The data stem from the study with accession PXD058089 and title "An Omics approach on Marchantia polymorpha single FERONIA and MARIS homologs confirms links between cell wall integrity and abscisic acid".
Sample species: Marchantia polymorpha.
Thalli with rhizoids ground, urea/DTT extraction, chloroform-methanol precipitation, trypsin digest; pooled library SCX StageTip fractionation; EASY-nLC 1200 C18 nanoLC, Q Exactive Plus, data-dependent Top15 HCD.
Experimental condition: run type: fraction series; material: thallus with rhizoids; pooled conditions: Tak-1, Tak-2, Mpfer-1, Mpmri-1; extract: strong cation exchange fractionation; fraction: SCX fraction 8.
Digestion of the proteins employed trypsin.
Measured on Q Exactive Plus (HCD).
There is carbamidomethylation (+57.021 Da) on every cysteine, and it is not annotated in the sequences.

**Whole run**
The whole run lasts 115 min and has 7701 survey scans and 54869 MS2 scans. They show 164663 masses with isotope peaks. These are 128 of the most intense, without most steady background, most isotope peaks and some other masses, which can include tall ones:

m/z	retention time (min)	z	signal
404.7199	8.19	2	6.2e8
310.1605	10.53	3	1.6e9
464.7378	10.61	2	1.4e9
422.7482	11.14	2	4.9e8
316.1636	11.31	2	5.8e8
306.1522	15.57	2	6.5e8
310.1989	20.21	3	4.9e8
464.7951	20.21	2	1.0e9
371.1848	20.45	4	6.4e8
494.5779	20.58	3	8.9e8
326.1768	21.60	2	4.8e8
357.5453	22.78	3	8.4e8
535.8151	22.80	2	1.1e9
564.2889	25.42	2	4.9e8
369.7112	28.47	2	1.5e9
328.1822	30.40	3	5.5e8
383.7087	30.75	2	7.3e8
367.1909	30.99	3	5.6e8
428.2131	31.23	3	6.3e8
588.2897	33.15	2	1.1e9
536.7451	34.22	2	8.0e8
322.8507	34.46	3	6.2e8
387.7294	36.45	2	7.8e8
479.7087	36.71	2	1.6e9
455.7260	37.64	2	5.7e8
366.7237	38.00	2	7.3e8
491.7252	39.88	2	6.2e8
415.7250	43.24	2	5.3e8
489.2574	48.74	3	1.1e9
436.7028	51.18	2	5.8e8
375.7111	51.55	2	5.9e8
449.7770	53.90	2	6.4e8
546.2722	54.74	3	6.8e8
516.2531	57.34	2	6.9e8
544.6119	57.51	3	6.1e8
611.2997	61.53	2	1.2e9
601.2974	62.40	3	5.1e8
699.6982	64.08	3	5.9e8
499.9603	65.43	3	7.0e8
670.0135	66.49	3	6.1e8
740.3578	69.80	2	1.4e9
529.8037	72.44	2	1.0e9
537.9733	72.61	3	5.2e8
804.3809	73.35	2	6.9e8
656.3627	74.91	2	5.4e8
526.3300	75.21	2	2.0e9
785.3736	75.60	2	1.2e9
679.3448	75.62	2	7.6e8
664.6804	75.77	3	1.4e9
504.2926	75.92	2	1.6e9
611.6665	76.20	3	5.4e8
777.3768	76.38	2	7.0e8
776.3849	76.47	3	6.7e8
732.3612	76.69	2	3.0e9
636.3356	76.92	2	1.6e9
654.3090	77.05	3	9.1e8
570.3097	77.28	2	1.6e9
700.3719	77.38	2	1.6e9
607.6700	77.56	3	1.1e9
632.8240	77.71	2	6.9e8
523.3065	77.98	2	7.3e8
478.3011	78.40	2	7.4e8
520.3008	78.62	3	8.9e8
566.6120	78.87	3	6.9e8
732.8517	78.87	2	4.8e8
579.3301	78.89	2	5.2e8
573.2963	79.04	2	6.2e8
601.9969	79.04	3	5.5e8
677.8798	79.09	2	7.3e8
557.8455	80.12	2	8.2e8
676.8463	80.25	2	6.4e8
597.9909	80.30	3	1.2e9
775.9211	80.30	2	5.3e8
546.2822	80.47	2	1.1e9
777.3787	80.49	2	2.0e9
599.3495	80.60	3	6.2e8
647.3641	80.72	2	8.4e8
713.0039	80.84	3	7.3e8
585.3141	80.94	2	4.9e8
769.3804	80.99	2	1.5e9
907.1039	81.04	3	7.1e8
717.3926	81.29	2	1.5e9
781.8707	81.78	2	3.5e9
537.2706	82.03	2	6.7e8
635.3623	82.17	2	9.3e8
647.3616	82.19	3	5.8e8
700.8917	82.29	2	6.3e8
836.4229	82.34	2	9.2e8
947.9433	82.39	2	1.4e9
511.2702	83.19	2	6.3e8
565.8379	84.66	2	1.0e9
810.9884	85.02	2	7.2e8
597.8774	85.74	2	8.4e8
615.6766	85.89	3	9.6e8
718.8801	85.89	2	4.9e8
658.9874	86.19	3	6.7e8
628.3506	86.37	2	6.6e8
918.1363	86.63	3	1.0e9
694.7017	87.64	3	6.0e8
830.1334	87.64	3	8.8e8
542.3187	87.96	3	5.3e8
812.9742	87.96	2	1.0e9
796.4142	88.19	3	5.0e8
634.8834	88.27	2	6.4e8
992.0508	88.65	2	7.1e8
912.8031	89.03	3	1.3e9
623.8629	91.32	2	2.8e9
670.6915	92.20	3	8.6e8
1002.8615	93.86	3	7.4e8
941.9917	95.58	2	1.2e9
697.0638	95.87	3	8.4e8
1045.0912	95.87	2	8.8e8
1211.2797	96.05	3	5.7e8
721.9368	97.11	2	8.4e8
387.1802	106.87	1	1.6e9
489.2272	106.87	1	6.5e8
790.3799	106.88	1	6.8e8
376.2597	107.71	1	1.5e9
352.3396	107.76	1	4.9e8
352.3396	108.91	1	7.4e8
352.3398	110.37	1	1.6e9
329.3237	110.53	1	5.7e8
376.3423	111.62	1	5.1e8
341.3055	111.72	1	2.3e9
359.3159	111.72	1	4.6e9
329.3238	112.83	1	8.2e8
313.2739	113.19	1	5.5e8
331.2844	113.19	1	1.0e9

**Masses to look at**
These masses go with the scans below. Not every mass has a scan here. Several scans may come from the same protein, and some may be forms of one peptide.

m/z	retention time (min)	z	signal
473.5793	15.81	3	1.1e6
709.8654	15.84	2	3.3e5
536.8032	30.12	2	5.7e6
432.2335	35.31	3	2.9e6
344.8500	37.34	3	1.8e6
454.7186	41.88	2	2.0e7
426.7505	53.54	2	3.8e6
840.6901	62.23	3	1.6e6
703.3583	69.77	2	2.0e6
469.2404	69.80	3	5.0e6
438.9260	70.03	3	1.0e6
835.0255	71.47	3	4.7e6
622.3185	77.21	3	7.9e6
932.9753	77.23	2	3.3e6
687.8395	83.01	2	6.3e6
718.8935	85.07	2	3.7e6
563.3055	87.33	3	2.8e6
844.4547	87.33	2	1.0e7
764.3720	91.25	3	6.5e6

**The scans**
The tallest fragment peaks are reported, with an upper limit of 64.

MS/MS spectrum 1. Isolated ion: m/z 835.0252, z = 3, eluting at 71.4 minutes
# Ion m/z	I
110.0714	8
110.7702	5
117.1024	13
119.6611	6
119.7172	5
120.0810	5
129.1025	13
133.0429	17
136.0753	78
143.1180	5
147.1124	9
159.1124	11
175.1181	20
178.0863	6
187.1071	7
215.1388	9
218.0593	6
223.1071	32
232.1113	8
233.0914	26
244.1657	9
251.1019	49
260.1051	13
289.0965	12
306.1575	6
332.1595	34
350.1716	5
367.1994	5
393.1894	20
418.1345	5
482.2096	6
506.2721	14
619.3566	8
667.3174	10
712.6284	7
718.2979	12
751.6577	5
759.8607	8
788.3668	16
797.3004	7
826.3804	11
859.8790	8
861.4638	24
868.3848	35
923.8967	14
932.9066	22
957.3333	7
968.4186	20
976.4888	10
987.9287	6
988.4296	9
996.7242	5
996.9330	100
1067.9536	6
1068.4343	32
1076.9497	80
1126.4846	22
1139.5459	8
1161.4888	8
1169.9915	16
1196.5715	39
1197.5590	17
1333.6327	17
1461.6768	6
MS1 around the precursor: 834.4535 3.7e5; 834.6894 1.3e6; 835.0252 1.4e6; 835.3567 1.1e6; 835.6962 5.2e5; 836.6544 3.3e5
Peptide: YSVCGAECGGQHGYDNQLLSMR picked at isotope +1
Estimated probability: 0.99
Alternatives: none in contention
Protein: Uncharacterized protein (AXG93_673s1060, A0A176WIR6)
Fragment assignments: {"110.0714": "immonium H", "133.0429": "immonium C(cam)", "136.0753": "immonium Y", "159.1124": "int SV-28", "175.1181": "y1", "187.1071": "int SV", "218.0593": "int CG", "223.1071": "a2", "232.1113": "int VC-28", "233.0914": "b2-18", "251.1019": "b2", "260.1051": "int VC", "289.0965": "int CGA", "306.1575": "y2", "332.1595": "b3-18", "350.1716": "b3", "393.1894": "y3", "418.1345": "int CGAE", "506.2721": "y4", "619.3566": "y5", "667.3174": "y11(2+)", "718.2979": "y19(3+)", "759.8607": "y13(2+)", "788.3668": "y14(2+)", "859.8790": "y15-17(2+)", "861.4638": "y7", "868.3848": "y15(2+)", "923.8967": "y16-18(2+)", "932.9066": "y16(2+)", "968.4186": "y17(2+)", "976.4888": "y8", "987.9287": "y18-18(2+)", "988.4296": "y18-17(2+)", "996.9330": "y18(2+)", "1067.9536": "y19-18(2+)", "1068.4343": "y19-17(2+)", "1076.9497": "y19(2+)", "1126.4846": "y20(2+)", "1139.5459": "y9", "1161.4888": "y21-17(2+)", "1169.9915": "y21(2+)", "1196.5715": "y10", "1333.6327": "y11", "1461.6768": "y12"}

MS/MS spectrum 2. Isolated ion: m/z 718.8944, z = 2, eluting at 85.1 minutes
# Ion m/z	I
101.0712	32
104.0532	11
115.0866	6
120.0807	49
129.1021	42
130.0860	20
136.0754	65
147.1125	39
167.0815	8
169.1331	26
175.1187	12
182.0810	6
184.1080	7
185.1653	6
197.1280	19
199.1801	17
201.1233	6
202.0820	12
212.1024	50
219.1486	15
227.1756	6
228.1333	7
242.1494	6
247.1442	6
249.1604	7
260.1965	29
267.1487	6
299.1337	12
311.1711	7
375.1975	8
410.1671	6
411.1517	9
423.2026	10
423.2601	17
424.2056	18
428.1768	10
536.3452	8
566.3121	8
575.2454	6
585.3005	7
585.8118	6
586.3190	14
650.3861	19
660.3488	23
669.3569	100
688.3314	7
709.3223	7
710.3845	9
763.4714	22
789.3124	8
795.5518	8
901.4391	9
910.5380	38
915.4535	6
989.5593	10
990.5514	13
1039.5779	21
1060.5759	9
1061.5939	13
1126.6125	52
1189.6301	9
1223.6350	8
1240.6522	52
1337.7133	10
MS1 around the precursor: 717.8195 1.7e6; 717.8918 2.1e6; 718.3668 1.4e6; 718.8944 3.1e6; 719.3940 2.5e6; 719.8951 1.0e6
Peptide: VPNSEFLNLYLK
Estimated probability: 0.99
Alternatives: none in contention
Protein: Uncharacterized protein (AXG93_673s1060, A0A176WIR6)
Fragment assignments: {"120.0807": "immonium F", "129.1021": "y1-18", "130.0860": "y1-17", "136.0754": "immonium Y", "147.1125": "y1", "169.1331": "a2", "184.1080": "int PN-28", "197.1280": "b2", "202.0820": "int NS", "212.1024": "int PN", "228.1333": "int LN", "260.1965": "y2", "299.1337": "int PNS", "311.1711": "b3", "423.2601": "y3", "428.1768": "int PNSE", "536.3452": "y4", "575.2454": "int PNSEF", "650.3861": "y5", "660.3488": "y11-18(2+)", "669.3569": "y11(2+)", "688.3314": "int PNSEFL", "710.3845": "prec-17(2+)", "763.4714": "y6", "901.4391": "b8", "910.5380": "y7", "1039.5779": "y8", "1126.6125": "y9", "1223.6350": "y10-17", "1240.6522": "y10", "1337.7133": "y11"}

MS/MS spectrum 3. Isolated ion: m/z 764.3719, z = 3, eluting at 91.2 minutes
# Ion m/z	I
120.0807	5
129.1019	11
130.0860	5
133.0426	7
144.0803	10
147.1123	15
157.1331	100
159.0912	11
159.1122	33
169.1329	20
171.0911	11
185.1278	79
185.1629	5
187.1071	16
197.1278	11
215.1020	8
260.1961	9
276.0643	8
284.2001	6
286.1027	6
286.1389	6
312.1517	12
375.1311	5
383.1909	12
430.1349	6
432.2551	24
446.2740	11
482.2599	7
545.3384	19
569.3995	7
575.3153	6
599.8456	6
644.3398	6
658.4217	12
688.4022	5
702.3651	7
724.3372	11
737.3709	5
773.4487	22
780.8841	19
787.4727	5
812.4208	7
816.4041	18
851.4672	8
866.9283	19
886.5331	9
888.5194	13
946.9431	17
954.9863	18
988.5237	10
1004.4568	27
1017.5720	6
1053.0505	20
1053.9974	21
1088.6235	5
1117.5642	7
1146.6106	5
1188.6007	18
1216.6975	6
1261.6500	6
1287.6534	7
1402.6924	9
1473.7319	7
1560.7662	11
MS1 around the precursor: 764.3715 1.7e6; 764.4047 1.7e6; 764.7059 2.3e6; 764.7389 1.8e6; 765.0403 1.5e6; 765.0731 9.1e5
Peptide: AIVDCTASADVAEHYLEWLK
Estimated probability: 0.99
Alternatives: none in contention
Protein: Homoserine dehydrogenase (Mp_6g10010, A0AAF6BQF7)
Fragment assignments: {"129.1019": "y1-18", "130.0860": "y1-17", "133.0426": "immonium C(cam)", "147.1123": "y1", "157.1331": "a2", "159.0912": "immonium W", "185.1278": "b2", "215.1020": "int VD", "260.1961": "y2", "276.0643": "int DC", "286.1389": "int ADV", "375.1311": "int VDC", "446.2740": "y3", "575.3153": "y4", "644.3398": "y10(2+)", "688.4022": "y5", "737.3709": "y12(2+)", "780.8841": "y13(2+)", "816.4041": "y14(2+)", "851.4672": "y6", "866.9283": "y15(2+)", "946.9431": "y16(2+)", "988.5237": "y7", "1004.4568": "y17(2+)", "1053.9974": "y18(2+)", "1117.5642": "y8", "1188.6007": "y9", "1402.6924": "y11", "1473.7319": "y12", "1560.7662": "y13"}
Apparently also in the isolation window: SVPVDAVFSKDEMIDIIGVTR, 3+, precursor 764.40. Ions: b2 187.1071, y4 432.2551, y5 545.3384, y6 658.4217, y7 773.4487, y8 886.5331, y9 1017.5720, y10 1146.6106, y11 1261.6500

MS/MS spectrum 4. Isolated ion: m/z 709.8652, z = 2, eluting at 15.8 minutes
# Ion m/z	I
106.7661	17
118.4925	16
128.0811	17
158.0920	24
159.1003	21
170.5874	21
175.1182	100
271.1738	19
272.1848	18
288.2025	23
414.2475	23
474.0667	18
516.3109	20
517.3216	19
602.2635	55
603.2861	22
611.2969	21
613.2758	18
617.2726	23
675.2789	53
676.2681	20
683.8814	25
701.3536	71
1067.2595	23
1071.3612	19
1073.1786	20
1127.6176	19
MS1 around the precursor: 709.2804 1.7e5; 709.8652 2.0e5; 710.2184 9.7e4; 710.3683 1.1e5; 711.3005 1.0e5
Peptide: RKEAESSDEVLR
Estimated probability: 0.85
Alternatives: none in contention
Protein: Homoserine dehydrogenase (Mp_6g10010, A0AAF6BQF7)
Fragment assignments: {"158.0920": "y1-17", "175.1182": "y1", "271.1738": "y2-17", "288.2025": "y2", "414.2475": "b3", "516.3109": "y4", "701.3536": "b6"}

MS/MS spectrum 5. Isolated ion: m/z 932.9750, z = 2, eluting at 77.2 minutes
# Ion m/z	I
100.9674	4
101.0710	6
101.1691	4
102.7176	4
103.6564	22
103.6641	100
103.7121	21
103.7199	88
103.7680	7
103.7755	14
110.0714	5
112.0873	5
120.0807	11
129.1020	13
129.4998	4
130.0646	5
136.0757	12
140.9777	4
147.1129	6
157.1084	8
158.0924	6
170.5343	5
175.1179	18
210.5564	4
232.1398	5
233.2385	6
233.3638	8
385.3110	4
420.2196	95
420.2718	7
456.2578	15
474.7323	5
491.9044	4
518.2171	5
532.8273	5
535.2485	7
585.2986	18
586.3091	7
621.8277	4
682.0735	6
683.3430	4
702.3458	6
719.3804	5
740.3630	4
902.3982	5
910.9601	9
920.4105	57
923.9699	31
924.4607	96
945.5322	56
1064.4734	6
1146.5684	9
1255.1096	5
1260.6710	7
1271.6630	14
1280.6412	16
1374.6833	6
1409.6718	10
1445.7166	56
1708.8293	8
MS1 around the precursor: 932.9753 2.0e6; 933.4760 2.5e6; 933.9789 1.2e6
Peptide: RAVEEGYDILLADTSGR
Estimated probability: 0.99
Alternatives: none in contention
Protein: SRP54-type proteins GTP-binding domain-containing protein (AXG93_2675s1060, A0A176VQK1)
Fragment assignments: {"112.0873": "immonium R-17", "136.0757": "immonium Y", "157.1084": "y1-18", "158.0924": "y1-17", "175.1179": "y1", "232.1398": "y2", "420.2196": "y4", "456.2578": "b4", "518.2171": "y5-17", "535.2485": "y5", "585.2986": "b5", "621.8277": "b11-17(2+)", "702.3458": "y7-17", "902.3982": "b8-18", "920.4105": "b8", "923.9699": "prec-18(2+)", "924.4607": "prec-17(2+)", "945.5322": "y9", "1146.5684": "b10", "1280.6412": "y12", "1409.6718": "y13", "1445.7166": "b13", "1708.8293": "y16"}

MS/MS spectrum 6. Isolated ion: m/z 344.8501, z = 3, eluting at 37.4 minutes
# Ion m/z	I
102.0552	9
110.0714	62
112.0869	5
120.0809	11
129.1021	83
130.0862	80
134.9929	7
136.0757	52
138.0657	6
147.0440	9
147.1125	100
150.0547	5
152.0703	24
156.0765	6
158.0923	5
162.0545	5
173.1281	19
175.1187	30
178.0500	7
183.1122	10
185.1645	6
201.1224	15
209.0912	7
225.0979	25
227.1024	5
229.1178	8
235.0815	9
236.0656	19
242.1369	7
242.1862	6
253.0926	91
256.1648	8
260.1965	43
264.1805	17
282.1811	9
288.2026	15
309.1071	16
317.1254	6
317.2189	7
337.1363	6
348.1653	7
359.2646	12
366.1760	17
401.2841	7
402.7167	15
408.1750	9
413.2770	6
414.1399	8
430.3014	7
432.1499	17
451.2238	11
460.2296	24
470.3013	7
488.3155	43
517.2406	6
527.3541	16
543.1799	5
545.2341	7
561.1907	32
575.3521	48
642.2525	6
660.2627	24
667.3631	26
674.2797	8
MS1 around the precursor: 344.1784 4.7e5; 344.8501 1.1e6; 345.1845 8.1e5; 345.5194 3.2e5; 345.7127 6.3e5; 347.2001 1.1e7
Peptide: unassigned

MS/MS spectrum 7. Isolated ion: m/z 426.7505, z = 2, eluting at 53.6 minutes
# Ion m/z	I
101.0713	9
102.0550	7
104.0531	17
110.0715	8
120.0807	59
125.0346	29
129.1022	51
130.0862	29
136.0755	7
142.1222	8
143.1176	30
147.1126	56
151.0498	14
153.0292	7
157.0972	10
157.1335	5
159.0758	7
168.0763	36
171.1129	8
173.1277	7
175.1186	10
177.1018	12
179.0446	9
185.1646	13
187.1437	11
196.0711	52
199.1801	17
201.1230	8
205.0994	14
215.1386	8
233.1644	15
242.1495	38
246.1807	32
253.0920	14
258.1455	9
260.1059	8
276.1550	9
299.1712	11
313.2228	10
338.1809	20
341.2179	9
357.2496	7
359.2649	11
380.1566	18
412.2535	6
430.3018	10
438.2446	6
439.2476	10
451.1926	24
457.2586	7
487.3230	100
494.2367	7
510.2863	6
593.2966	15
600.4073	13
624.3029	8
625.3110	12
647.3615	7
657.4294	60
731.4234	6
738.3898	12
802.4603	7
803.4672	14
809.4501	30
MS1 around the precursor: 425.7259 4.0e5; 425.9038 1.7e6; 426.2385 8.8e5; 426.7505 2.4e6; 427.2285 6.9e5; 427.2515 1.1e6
Peptide: GIHADLVK
Estimated probability: 0.30
Alternatives: NEIHIVK (0.05)
The fragments do not clearly separate these candidates.
Fragment assignments (top candidate): {"110.0715": "immonium H", "129.1022": "y1-18", "130.0862": "y1-17", "143.1176": "a2", "147.1126": "y1", "171.1129": "b2", "246.1807": "y2", "359.2649": "y3", "494.2367": "b5"}

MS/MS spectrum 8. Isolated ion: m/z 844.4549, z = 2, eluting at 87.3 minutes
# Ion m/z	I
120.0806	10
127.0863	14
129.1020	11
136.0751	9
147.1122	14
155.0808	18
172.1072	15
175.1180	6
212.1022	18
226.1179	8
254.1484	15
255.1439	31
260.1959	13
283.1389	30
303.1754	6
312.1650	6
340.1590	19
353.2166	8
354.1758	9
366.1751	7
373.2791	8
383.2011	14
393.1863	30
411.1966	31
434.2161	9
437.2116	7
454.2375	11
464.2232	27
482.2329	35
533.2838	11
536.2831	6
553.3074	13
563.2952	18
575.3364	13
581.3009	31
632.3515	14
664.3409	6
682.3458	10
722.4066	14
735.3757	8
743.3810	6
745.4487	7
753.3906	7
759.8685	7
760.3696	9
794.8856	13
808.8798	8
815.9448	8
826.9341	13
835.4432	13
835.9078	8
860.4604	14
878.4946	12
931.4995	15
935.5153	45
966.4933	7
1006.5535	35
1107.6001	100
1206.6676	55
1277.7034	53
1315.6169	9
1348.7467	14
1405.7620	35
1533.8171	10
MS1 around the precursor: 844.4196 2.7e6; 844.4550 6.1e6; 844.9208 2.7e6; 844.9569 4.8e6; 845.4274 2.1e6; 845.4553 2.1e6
Peptide: GPGAGAAVTAGGVFSDILK
Estimated probability: 0.99
Alternatives: none in contention
Protein: Homoserine dehydrogenase (Mp_6g10010, A0AAF6BQF7)
Fragment assignments: {"120.0806": "immonium F", "127.0863": "a2", "129.1020": "y1-18", "147.1122": "y1", "155.0808": "b2", "212.1022": "b3", "226.1179": "int PGA", "255.1439": "a4", "260.1959": "y2", "283.1389": "b4", "312.1650": "a5", "340.1590": "b5", "354.1758": "int PGAGA", "373.2791": "y3", "383.2011": "a6", "393.1863": "b6-18", "411.1966": "b6", "454.2375": "a7", "464.2232": "b7-18", "482.2329": "b7", "553.3074": "a8", "563.2952": "b8-18", "575.3364": "y5", "581.3009": "b8", "664.3409": "b9-18", "682.3458": "b9", "722.4066": "y6", "735.3757": "b10-18", "753.3906": "b10", "815.9448": "y18(2+)", "835.4432": "prec-18(2+)", "878.4946": "y8", "935.5153": "y9", "966.4933": "b13", "1006.5535": "y10", "1107.6001": "y11", "1206.6676": "y12", "1277.7034": "y13", "1315.6169": "b16", "1348.7467": "y14", "1405.7620": "y15", "1533.8171": "y17"}

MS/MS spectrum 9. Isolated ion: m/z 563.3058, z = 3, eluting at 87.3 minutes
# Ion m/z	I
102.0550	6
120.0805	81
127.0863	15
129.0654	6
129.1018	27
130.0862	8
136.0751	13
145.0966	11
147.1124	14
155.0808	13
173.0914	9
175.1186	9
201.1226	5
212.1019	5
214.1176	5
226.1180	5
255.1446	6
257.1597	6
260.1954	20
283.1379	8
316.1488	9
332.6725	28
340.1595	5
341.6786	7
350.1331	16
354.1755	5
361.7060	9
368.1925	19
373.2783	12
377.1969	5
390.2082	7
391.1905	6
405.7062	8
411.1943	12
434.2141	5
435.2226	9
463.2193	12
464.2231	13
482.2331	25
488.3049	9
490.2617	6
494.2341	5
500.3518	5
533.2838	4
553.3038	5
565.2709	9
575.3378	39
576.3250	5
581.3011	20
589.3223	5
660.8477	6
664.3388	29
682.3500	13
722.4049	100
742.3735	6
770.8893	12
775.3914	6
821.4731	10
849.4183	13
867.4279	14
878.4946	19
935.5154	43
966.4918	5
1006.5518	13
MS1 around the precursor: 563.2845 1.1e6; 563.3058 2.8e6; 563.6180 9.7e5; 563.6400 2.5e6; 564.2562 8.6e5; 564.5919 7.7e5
The same neutral mass as scan 8, at another charge and at about the same time. Shared peaks include that scan's y1, y2, y3, y5, y6, y8, y9 and y10.
Peptide: GPGAGAAVTAGGVFSDILK
Estimated probability: 0.98
Alternatives: none in contention
Protein: Homoserine dehydrogenase (Mp_6g10010, A0AAF6BQF7)
Fragment assignments: {"120.0805": "immonium F", "127.0863": "a2", "129.0654": "int GA", "129.1018": "y1-18", "130.0862": "y1-17", "145.0966": "int TA-28", "147.1124": "y1", "155.0808": "b2", "173.0914": "int TA", "201.1226": "int VT", "212.1019": "b3", "214.1176": "int GGV", "226.1180": "int PGA", "255.1446": "a4", "260.1954": "y2", "283.1379": "b4", "316.1488": "int SDI", "340.1595": "b5", "350.1331": "int FSD", "354.1755": "int PGAGA", "361.7060": "y6(2+)", "373.2783": "y3", "411.1943": "b6", "463.2193": "int FSDI", "464.2231": "b7-18", "482.2331": "b7", "488.3049": "y4", "553.3038": "a8", "575.3378": "y5", "581.3011": "b8", "664.3388": "b9-18", "682.3500": "b9", "722.4049": "y6", "821.4731": "y7", "849.4183": "b12-18", "867.4279": "b12", "878.4946": "y8", "935.5154": "y9", "966.4918": "b13", "1006.5518": "y10"}

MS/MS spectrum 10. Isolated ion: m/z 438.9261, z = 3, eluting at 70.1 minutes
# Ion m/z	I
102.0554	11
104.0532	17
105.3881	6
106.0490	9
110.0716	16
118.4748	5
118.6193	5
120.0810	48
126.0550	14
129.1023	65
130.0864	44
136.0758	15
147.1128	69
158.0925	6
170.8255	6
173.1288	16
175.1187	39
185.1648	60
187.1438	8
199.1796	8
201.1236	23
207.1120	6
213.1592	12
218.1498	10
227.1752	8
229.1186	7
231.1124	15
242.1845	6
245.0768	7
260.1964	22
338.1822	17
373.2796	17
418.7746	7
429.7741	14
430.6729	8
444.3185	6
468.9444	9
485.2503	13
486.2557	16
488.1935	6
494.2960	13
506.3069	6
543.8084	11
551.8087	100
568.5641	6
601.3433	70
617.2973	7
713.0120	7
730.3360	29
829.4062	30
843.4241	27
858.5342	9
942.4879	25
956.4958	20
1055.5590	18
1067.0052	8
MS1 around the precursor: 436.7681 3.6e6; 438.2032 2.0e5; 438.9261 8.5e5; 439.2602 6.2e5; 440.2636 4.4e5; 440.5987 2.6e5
Peptide: IVDELRTDILK
Estimated probability: 0.99
Alternatives: none in contention
Protein: SRP54-type proteins GTP-binding domain-containing protein (AXG93_2675s1060, A0A176VQK1)
Fragment assignments: {"102.0554": "immonium E", "129.1023": "y1-18", "130.0864": "y1-17", "147.1128": "y1", "185.1648": "a2", "187.1438": "y3(2+)", "199.1796": "int IL-28", "201.1236": "int DI-28", "213.1592": "b2", "227.1752": "int IL", "229.1186": "int DI", "242.1845": "y2-18", "245.0768": "int DE", "260.1964": "y2", "373.2796": "y3", "429.7741": "y7(2+)", "494.2960": "y8(2+)", "551.8087": "y9(2+)", "601.3433": "y10(2+)", "858.5342": "y7", "942.4879": "b8"}

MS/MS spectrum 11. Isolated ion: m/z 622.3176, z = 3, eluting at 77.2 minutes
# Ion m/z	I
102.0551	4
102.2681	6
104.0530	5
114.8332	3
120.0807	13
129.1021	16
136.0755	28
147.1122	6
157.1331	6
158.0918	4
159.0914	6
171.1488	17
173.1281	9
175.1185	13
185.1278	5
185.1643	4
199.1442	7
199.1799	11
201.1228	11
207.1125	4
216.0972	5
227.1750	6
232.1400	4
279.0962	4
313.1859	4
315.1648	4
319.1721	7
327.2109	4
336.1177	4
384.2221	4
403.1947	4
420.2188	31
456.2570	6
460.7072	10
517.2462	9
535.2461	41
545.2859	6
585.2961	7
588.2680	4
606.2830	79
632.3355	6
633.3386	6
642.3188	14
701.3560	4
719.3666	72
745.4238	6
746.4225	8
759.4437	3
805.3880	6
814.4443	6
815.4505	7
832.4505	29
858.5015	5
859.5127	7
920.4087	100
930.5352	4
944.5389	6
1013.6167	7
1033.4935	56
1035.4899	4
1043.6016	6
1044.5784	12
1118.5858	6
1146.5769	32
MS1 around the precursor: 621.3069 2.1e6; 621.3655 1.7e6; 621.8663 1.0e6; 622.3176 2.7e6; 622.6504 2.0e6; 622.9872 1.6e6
The same neutral mass as scan 5, at another charge and at about the same time. The peaks in common include that scan's b4, b5, b8, b10, y1, y2, y4 and y5.
Peptide: RAVEEGYDILLADTSGR
Estimated probability: 0.99
Alternatives: none in contention
Protein: SRP54-type proteins GTP-binding domain-containing protein (AXG93_2675s1060, A0A176VQK1)
Fragment assignments: {"102.0551": "immonium E", "136.0755": "immonium Y", "157.1331": "int LA-28", "158.0918": "y1-17", "175.1185": "y1", "185.1278": "int LA", "199.1799": "int IL-28", "227.1750": "int IL", "232.1400": "y2", "279.0962": "int YD", "319.1721": "y3", "327.2109": "b3", "336.1177": "int GYD", "403.1947": "b7(2+)", "420.2188": "y4", "456.2570": "b4", "460.7072": "b8(2+)", "517.2462": "b9(2+)", "535.2461": "y5", "585.2961": "b5", "588.2680": "y6-18", "606.2830": "y6", "642.3188": "b6", "701.3560": "y7-18", "719.3666": "y7", "805.3880": "b7", "814.4443": "y8-18", "832.4505": "y8", "920.4087": "b8", "1033.4935": "b9", "1118.5858": "a10", "1146.5769": "b10"}

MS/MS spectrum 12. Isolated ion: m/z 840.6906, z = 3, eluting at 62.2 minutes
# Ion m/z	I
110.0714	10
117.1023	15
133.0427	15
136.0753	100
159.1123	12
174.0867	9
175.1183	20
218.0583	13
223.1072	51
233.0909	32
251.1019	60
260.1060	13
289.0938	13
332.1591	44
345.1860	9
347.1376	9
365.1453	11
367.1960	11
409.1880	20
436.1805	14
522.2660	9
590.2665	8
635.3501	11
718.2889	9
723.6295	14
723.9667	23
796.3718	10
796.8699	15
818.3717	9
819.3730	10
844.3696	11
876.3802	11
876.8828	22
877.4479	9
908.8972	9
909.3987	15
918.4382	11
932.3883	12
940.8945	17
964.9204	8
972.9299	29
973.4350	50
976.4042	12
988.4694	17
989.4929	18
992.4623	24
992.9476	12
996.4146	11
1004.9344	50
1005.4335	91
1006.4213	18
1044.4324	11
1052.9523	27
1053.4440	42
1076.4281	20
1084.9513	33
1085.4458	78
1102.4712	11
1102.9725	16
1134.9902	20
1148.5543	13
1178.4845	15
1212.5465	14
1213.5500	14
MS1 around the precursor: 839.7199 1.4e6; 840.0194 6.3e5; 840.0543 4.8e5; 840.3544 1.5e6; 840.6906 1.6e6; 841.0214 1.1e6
Peptide: YSVCGAECGGQHGYDNQLLSM[Oxidation]R picked at isotope +2
Estimated probability: 0.99
Alternatives: none in contention
Protein: Uncharacterized protein (AXG93_673s1060, A0A176WIR6)
Fragment assignments: {"110.0714": "immonium H", "133.0427": "immonium C(cam)", "136.0753": "immonium Y", "175.1183": "y1", "218.0583": "int CG", "223.1072": "a2", "233.0909": "b2-18", "251.1019": "b2", "260.1060": "int VC", "289.0938": "int CGA", "332.1591": "b3-18", "345.1860": "y3-64", "347.1376": "int SVC", "409.1880": "y3", "522.2660": "y4", "635.3501": "y5", "723.6295": "y19(3+)", "723.9667": "y19(3+)+i", "796.3718": "y14(2+)", "796.8699": "y14(2+)+i", "876.3802": "y15(2+)", "876.8828": "y15(2+)+i", "877.4479": "y7", "908.8972": "y16-64(2+)", "909.3987": "y16-64(2+)+i", "932.3883": "y16-17(2+)", "940.8945": "y16(2+)", "972.9299": "y18-64(2+)", "973.4350": "y18-64(2+)+i", "976.4042": "y17(2+)", "996.4146": "y18-17(2+)", "1004.9344": "y18(2+)", "1005.4335": "y18(2+)+i", "1052.9523": "y19-64(2+)", "1076.4281": "y19-17(2+)", "1084.9513": "y19(2+)", "1085.4458": "y19(2+)+i", "1212.5465": "y10", "1213.5500": "y10+i"}

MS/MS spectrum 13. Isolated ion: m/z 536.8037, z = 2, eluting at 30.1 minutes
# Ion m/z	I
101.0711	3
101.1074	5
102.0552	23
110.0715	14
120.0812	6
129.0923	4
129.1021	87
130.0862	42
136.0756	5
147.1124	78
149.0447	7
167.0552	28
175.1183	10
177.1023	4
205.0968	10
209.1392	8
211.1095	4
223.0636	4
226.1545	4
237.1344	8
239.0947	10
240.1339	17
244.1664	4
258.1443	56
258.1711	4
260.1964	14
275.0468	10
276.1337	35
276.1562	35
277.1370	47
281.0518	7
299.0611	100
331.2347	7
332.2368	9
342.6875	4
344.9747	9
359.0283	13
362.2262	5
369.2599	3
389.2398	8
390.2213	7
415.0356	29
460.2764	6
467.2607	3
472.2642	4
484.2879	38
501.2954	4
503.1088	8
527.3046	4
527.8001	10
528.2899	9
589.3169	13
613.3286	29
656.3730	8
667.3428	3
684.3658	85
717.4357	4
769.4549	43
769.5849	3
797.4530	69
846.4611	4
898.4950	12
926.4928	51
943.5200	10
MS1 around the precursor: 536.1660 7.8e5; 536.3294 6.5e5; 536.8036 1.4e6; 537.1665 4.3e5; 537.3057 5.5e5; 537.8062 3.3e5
Peptide: RIVDEAIEK
Estimated probability: 0.99
Alternatives: none in contention
Protein: Uncharacterized protein (Mp_5g08870, A0AAF6BGE6)
Fragment assignments: {"101.1074": "immonium K", "102.0552": "immonium E", "129.1021": "y1-18", "130.0862": "y1-17", "147.1124": "y1", "258.1443": "y2-18", "276.1562": "y2", "342.6875": "b6(2+)", "369.2599": "b3", "389.2398": "y3", "390.2213": "b7-18(2+)", "460.2764": "y4", "467.2607": "b4-17", "484.2879": "b4", "527.8001": "prec-18(2+)", "528.2899": "prec-17(2+)", "589.3169": "y5", "613.3286": "b5", "656.3730": "a6", "667.3428": "b6-17", "684.3658": "b6", "769.4549": "a7", "797.4530": "b7", "898.4950": "y8-18", "926.4928": "b8"}

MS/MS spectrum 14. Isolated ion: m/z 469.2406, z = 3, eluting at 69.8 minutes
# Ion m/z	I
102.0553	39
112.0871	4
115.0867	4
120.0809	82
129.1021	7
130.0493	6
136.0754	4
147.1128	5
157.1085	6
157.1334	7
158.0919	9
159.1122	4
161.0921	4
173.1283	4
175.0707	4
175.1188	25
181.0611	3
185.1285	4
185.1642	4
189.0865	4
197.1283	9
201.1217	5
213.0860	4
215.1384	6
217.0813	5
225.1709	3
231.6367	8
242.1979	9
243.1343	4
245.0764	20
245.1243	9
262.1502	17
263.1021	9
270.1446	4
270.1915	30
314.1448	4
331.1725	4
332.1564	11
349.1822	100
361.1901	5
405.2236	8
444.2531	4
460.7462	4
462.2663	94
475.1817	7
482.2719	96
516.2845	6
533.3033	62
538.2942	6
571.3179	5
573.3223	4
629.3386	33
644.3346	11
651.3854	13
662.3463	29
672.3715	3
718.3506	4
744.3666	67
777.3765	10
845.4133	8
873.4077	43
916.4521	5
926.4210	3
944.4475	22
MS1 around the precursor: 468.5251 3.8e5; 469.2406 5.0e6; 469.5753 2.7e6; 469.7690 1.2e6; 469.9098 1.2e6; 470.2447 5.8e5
Peptide: RLPDFDEALSSR
Estimated probability: 0.99
Alternatives: none in contention
Protein: Homoserine dehydrogenase (Mp_6g10010, A0AAF6BQF7)
Fragment assignments: {"102.0553": "immonium E", "112.0871": "immonium R-17", "120.0809": "immonium F", "157.1085": "y1-18", "157.1334": "int AL-28", "158.0919": "y1-17", "173.1283": "int LS-28", "175.0707": "int SS", "175.1188": "y1", "185.1285": "int AL", "201.1217": "int LS", "213.0860": "int PD", "217.0813": "int DE-28", "231.6367": "y4(2+)", "242.1979": "a2", "245.0764": "int DE", "245.1243": "y2-17", "262.1502": "y2", "263.1021": "int DF", "270.1915": "b2", "331.1725": "y3-18", "332.1564": "y3-17", "349.1822": "y3", "444.2531": "y4-18", "462.2663": "y4", "475.1817": "int PDFD", "482.2719": "b4", "533.3033": "y5", "629.3386": "b5", "644.3346": "y6-18", "662.3463": "y6", "744.3666": "b6", "777.3765": "y7", "845.4133": "a7", "873.4077": "b7", "916.4521": "a8", "944.4475": "b8"}

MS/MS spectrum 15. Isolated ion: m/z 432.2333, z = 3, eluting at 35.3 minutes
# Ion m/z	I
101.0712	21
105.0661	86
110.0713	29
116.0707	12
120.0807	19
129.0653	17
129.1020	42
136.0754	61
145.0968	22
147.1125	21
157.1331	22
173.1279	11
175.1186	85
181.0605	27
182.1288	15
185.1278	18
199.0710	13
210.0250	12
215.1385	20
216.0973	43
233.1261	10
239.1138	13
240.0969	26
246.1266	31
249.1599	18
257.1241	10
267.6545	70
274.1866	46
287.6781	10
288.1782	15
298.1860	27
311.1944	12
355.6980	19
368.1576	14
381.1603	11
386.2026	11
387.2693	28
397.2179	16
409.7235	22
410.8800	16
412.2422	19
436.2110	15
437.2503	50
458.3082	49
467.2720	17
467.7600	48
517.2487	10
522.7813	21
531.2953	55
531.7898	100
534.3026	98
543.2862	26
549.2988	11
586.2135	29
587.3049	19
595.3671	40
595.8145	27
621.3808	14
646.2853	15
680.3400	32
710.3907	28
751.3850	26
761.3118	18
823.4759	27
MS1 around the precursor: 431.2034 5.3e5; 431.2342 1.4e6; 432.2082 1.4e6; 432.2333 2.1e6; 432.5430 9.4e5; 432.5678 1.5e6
Peptide: SQQQLDHALVR
Estimated probability: 0.99
Alternatives: none in contention
Protein: Uncharacterized protein (AXG93_1913s1950, A0A176WKC9)
Fragment assignments: {"101.0712": "immonium Q", "110.0713": "immonium H", "175.1186": "y1", "199.0710": "b2-17", "216.0973": "b2", "274.1866": "y2", "298.1860": "y5(2+)", "355.6980": "y6(2+)", "387.2693": "y3", "412.2422": "y7(2+)", "458.3082": "y4", "467.7600": "y8-17(2+)", "531.2953": "y9-18(2+)", "531.7898": "y9-17(2+)", "595.3671": "y5", "595.8145": "y10-17(2+)", "710.3907": "y6", "823.4759": "y7"}

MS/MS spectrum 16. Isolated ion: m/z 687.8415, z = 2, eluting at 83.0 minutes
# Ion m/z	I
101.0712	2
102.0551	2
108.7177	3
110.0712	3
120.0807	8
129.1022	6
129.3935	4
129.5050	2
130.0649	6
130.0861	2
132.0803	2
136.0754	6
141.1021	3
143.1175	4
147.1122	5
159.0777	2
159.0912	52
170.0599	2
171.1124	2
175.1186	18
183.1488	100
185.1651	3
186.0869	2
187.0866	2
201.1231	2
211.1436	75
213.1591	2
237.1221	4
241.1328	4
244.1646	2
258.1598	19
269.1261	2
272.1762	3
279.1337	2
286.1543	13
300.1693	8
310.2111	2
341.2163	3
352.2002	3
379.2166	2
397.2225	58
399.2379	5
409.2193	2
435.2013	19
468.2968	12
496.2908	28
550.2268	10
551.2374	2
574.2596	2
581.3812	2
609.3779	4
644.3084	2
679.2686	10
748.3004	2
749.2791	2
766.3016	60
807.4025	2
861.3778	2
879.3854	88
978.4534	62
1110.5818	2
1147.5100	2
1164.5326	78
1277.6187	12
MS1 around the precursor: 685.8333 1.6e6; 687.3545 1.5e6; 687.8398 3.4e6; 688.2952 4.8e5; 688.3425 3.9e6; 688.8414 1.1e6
Peptide: PLWVISEDMER
Estimated probability: 0.99
Alternatives: none in contention
Protein: ATP-dependent Clp protease proteolytic subunit (clpP, P12208)
Fragment assignments: {"102.0551": "immonium E", "159.0912": "immonium W", "175.1186": "y1", "183.1488": "a2", "185.1651": "int VI-28", "201.1231": "int IS", "211.1436": "b2", "213.1591": "int VI", "258.1598": "int WV-28", "272.1762": "int LW-28", "286.1543": "int WV", "300.1693": "int LW", "397.2225": "b3", "399.2379": "int LWV", "435.2013": "y3", "468.2968": "a4", "496.2908": "b4", "550.2268": "y4", "574.2596": "y9-17(2+)", "581.3812": "a5", "609.3779": "b5", "679.2686": "y5", "749.2791": "y6-17", "766.3016": "y6", "861.3778": "y7-18", "879.3854": "y7", "978.4534": "y8", "1147.5100": "y9-17", "1164.5326": "y9", "1277.6187": "y10"}

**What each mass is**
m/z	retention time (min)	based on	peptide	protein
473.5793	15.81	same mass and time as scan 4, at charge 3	RKEAESSDEVLR	Homoserine dehydrogenase (A0AAF6BQF7)
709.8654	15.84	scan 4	RKEAESSDEVLR	Homoserine dehydrogenase (A0AAF6BQF7)
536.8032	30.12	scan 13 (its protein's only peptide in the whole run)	RIVDEAIEK	Uncharacterized protein (A0AAF6BGE6) (rests on one peptide)
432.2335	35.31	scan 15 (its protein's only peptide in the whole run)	SQQQLDHALVR	Uncharacterized protein (A0A176WKC9) (rests on one peptide)
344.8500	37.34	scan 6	no label	-
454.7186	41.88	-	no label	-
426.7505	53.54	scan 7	GIHADLVK (only a guess)	-
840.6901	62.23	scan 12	YSVCGAECGGQHGYDNQLLSM[Oxidation]R picked at isotope +2	Uncharacterized protein (A0A176WIR6)
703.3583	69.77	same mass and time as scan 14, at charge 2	RLPDFDEALSSR	Homoserine dehydrogenase (A0AAF6BQF7)
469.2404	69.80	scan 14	RLPDFDEALSSR	Homoserine dehydrogenase (A0AAF6BQF7)
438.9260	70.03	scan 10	IVDELRTDILK	SRP54-type proteins GTP-binding domain-containing protein (A0A176VQK1)
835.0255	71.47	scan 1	YSVCGAECGGQHGYDNQLLSMR picked at isotope +1	Uncharacterized protein (A0A176WIR6)
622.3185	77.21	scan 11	RAVEEGYDILLADTSGR	SRP54-type proteins GTP-binding domain-containing protein (A0A176VQK1)
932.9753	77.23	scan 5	RAVEEGYDILLADTSGR	SRP54-type proteins GTP-binding domain-containing protein (A0A176VQK1)
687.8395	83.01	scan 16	PLWVISEDMER	clpP
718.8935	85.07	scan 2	VPNSEFLNLYLK	Uncharacterized protein (A0A176WIR6)
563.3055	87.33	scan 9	GPGAGAAVTAGGVFSDILK	Homoserine dehydrogenase (A0AAF6BQF7)
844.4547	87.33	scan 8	GPGAGAAVTAGGVFSDILK	Homoserine dehydrogenase (A0AAF6BQF7)
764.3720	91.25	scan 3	AIVDCTASADVAEHYLEWLK	Homoserine dehydrogenase (A0AAF6BQF7)

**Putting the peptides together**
- Scans 1, 2 and 12: 2 peptides of Uncharacterized protein (AXG93_673s1060, A0A176WIR6). These scans cover residues 388-399 and 432-453 of its 550 residues.
- Scans 3, 4, 8, 9 and 14: 4 peptides of Homoserine dehydrogenase (Mp_6g10010, A0AAF6BQF7). These scans cover residues 95-114, 267-290 and 341-359 of its 368 residues.
- Scans 5, 10 and 11: 2 peptides of SRP54-type proteins GTP-binding domain-containing protein (AXG93_2675s1060, A0A176VQK1). These scans cover residues 131-141 and 257-273 of its 381 residues.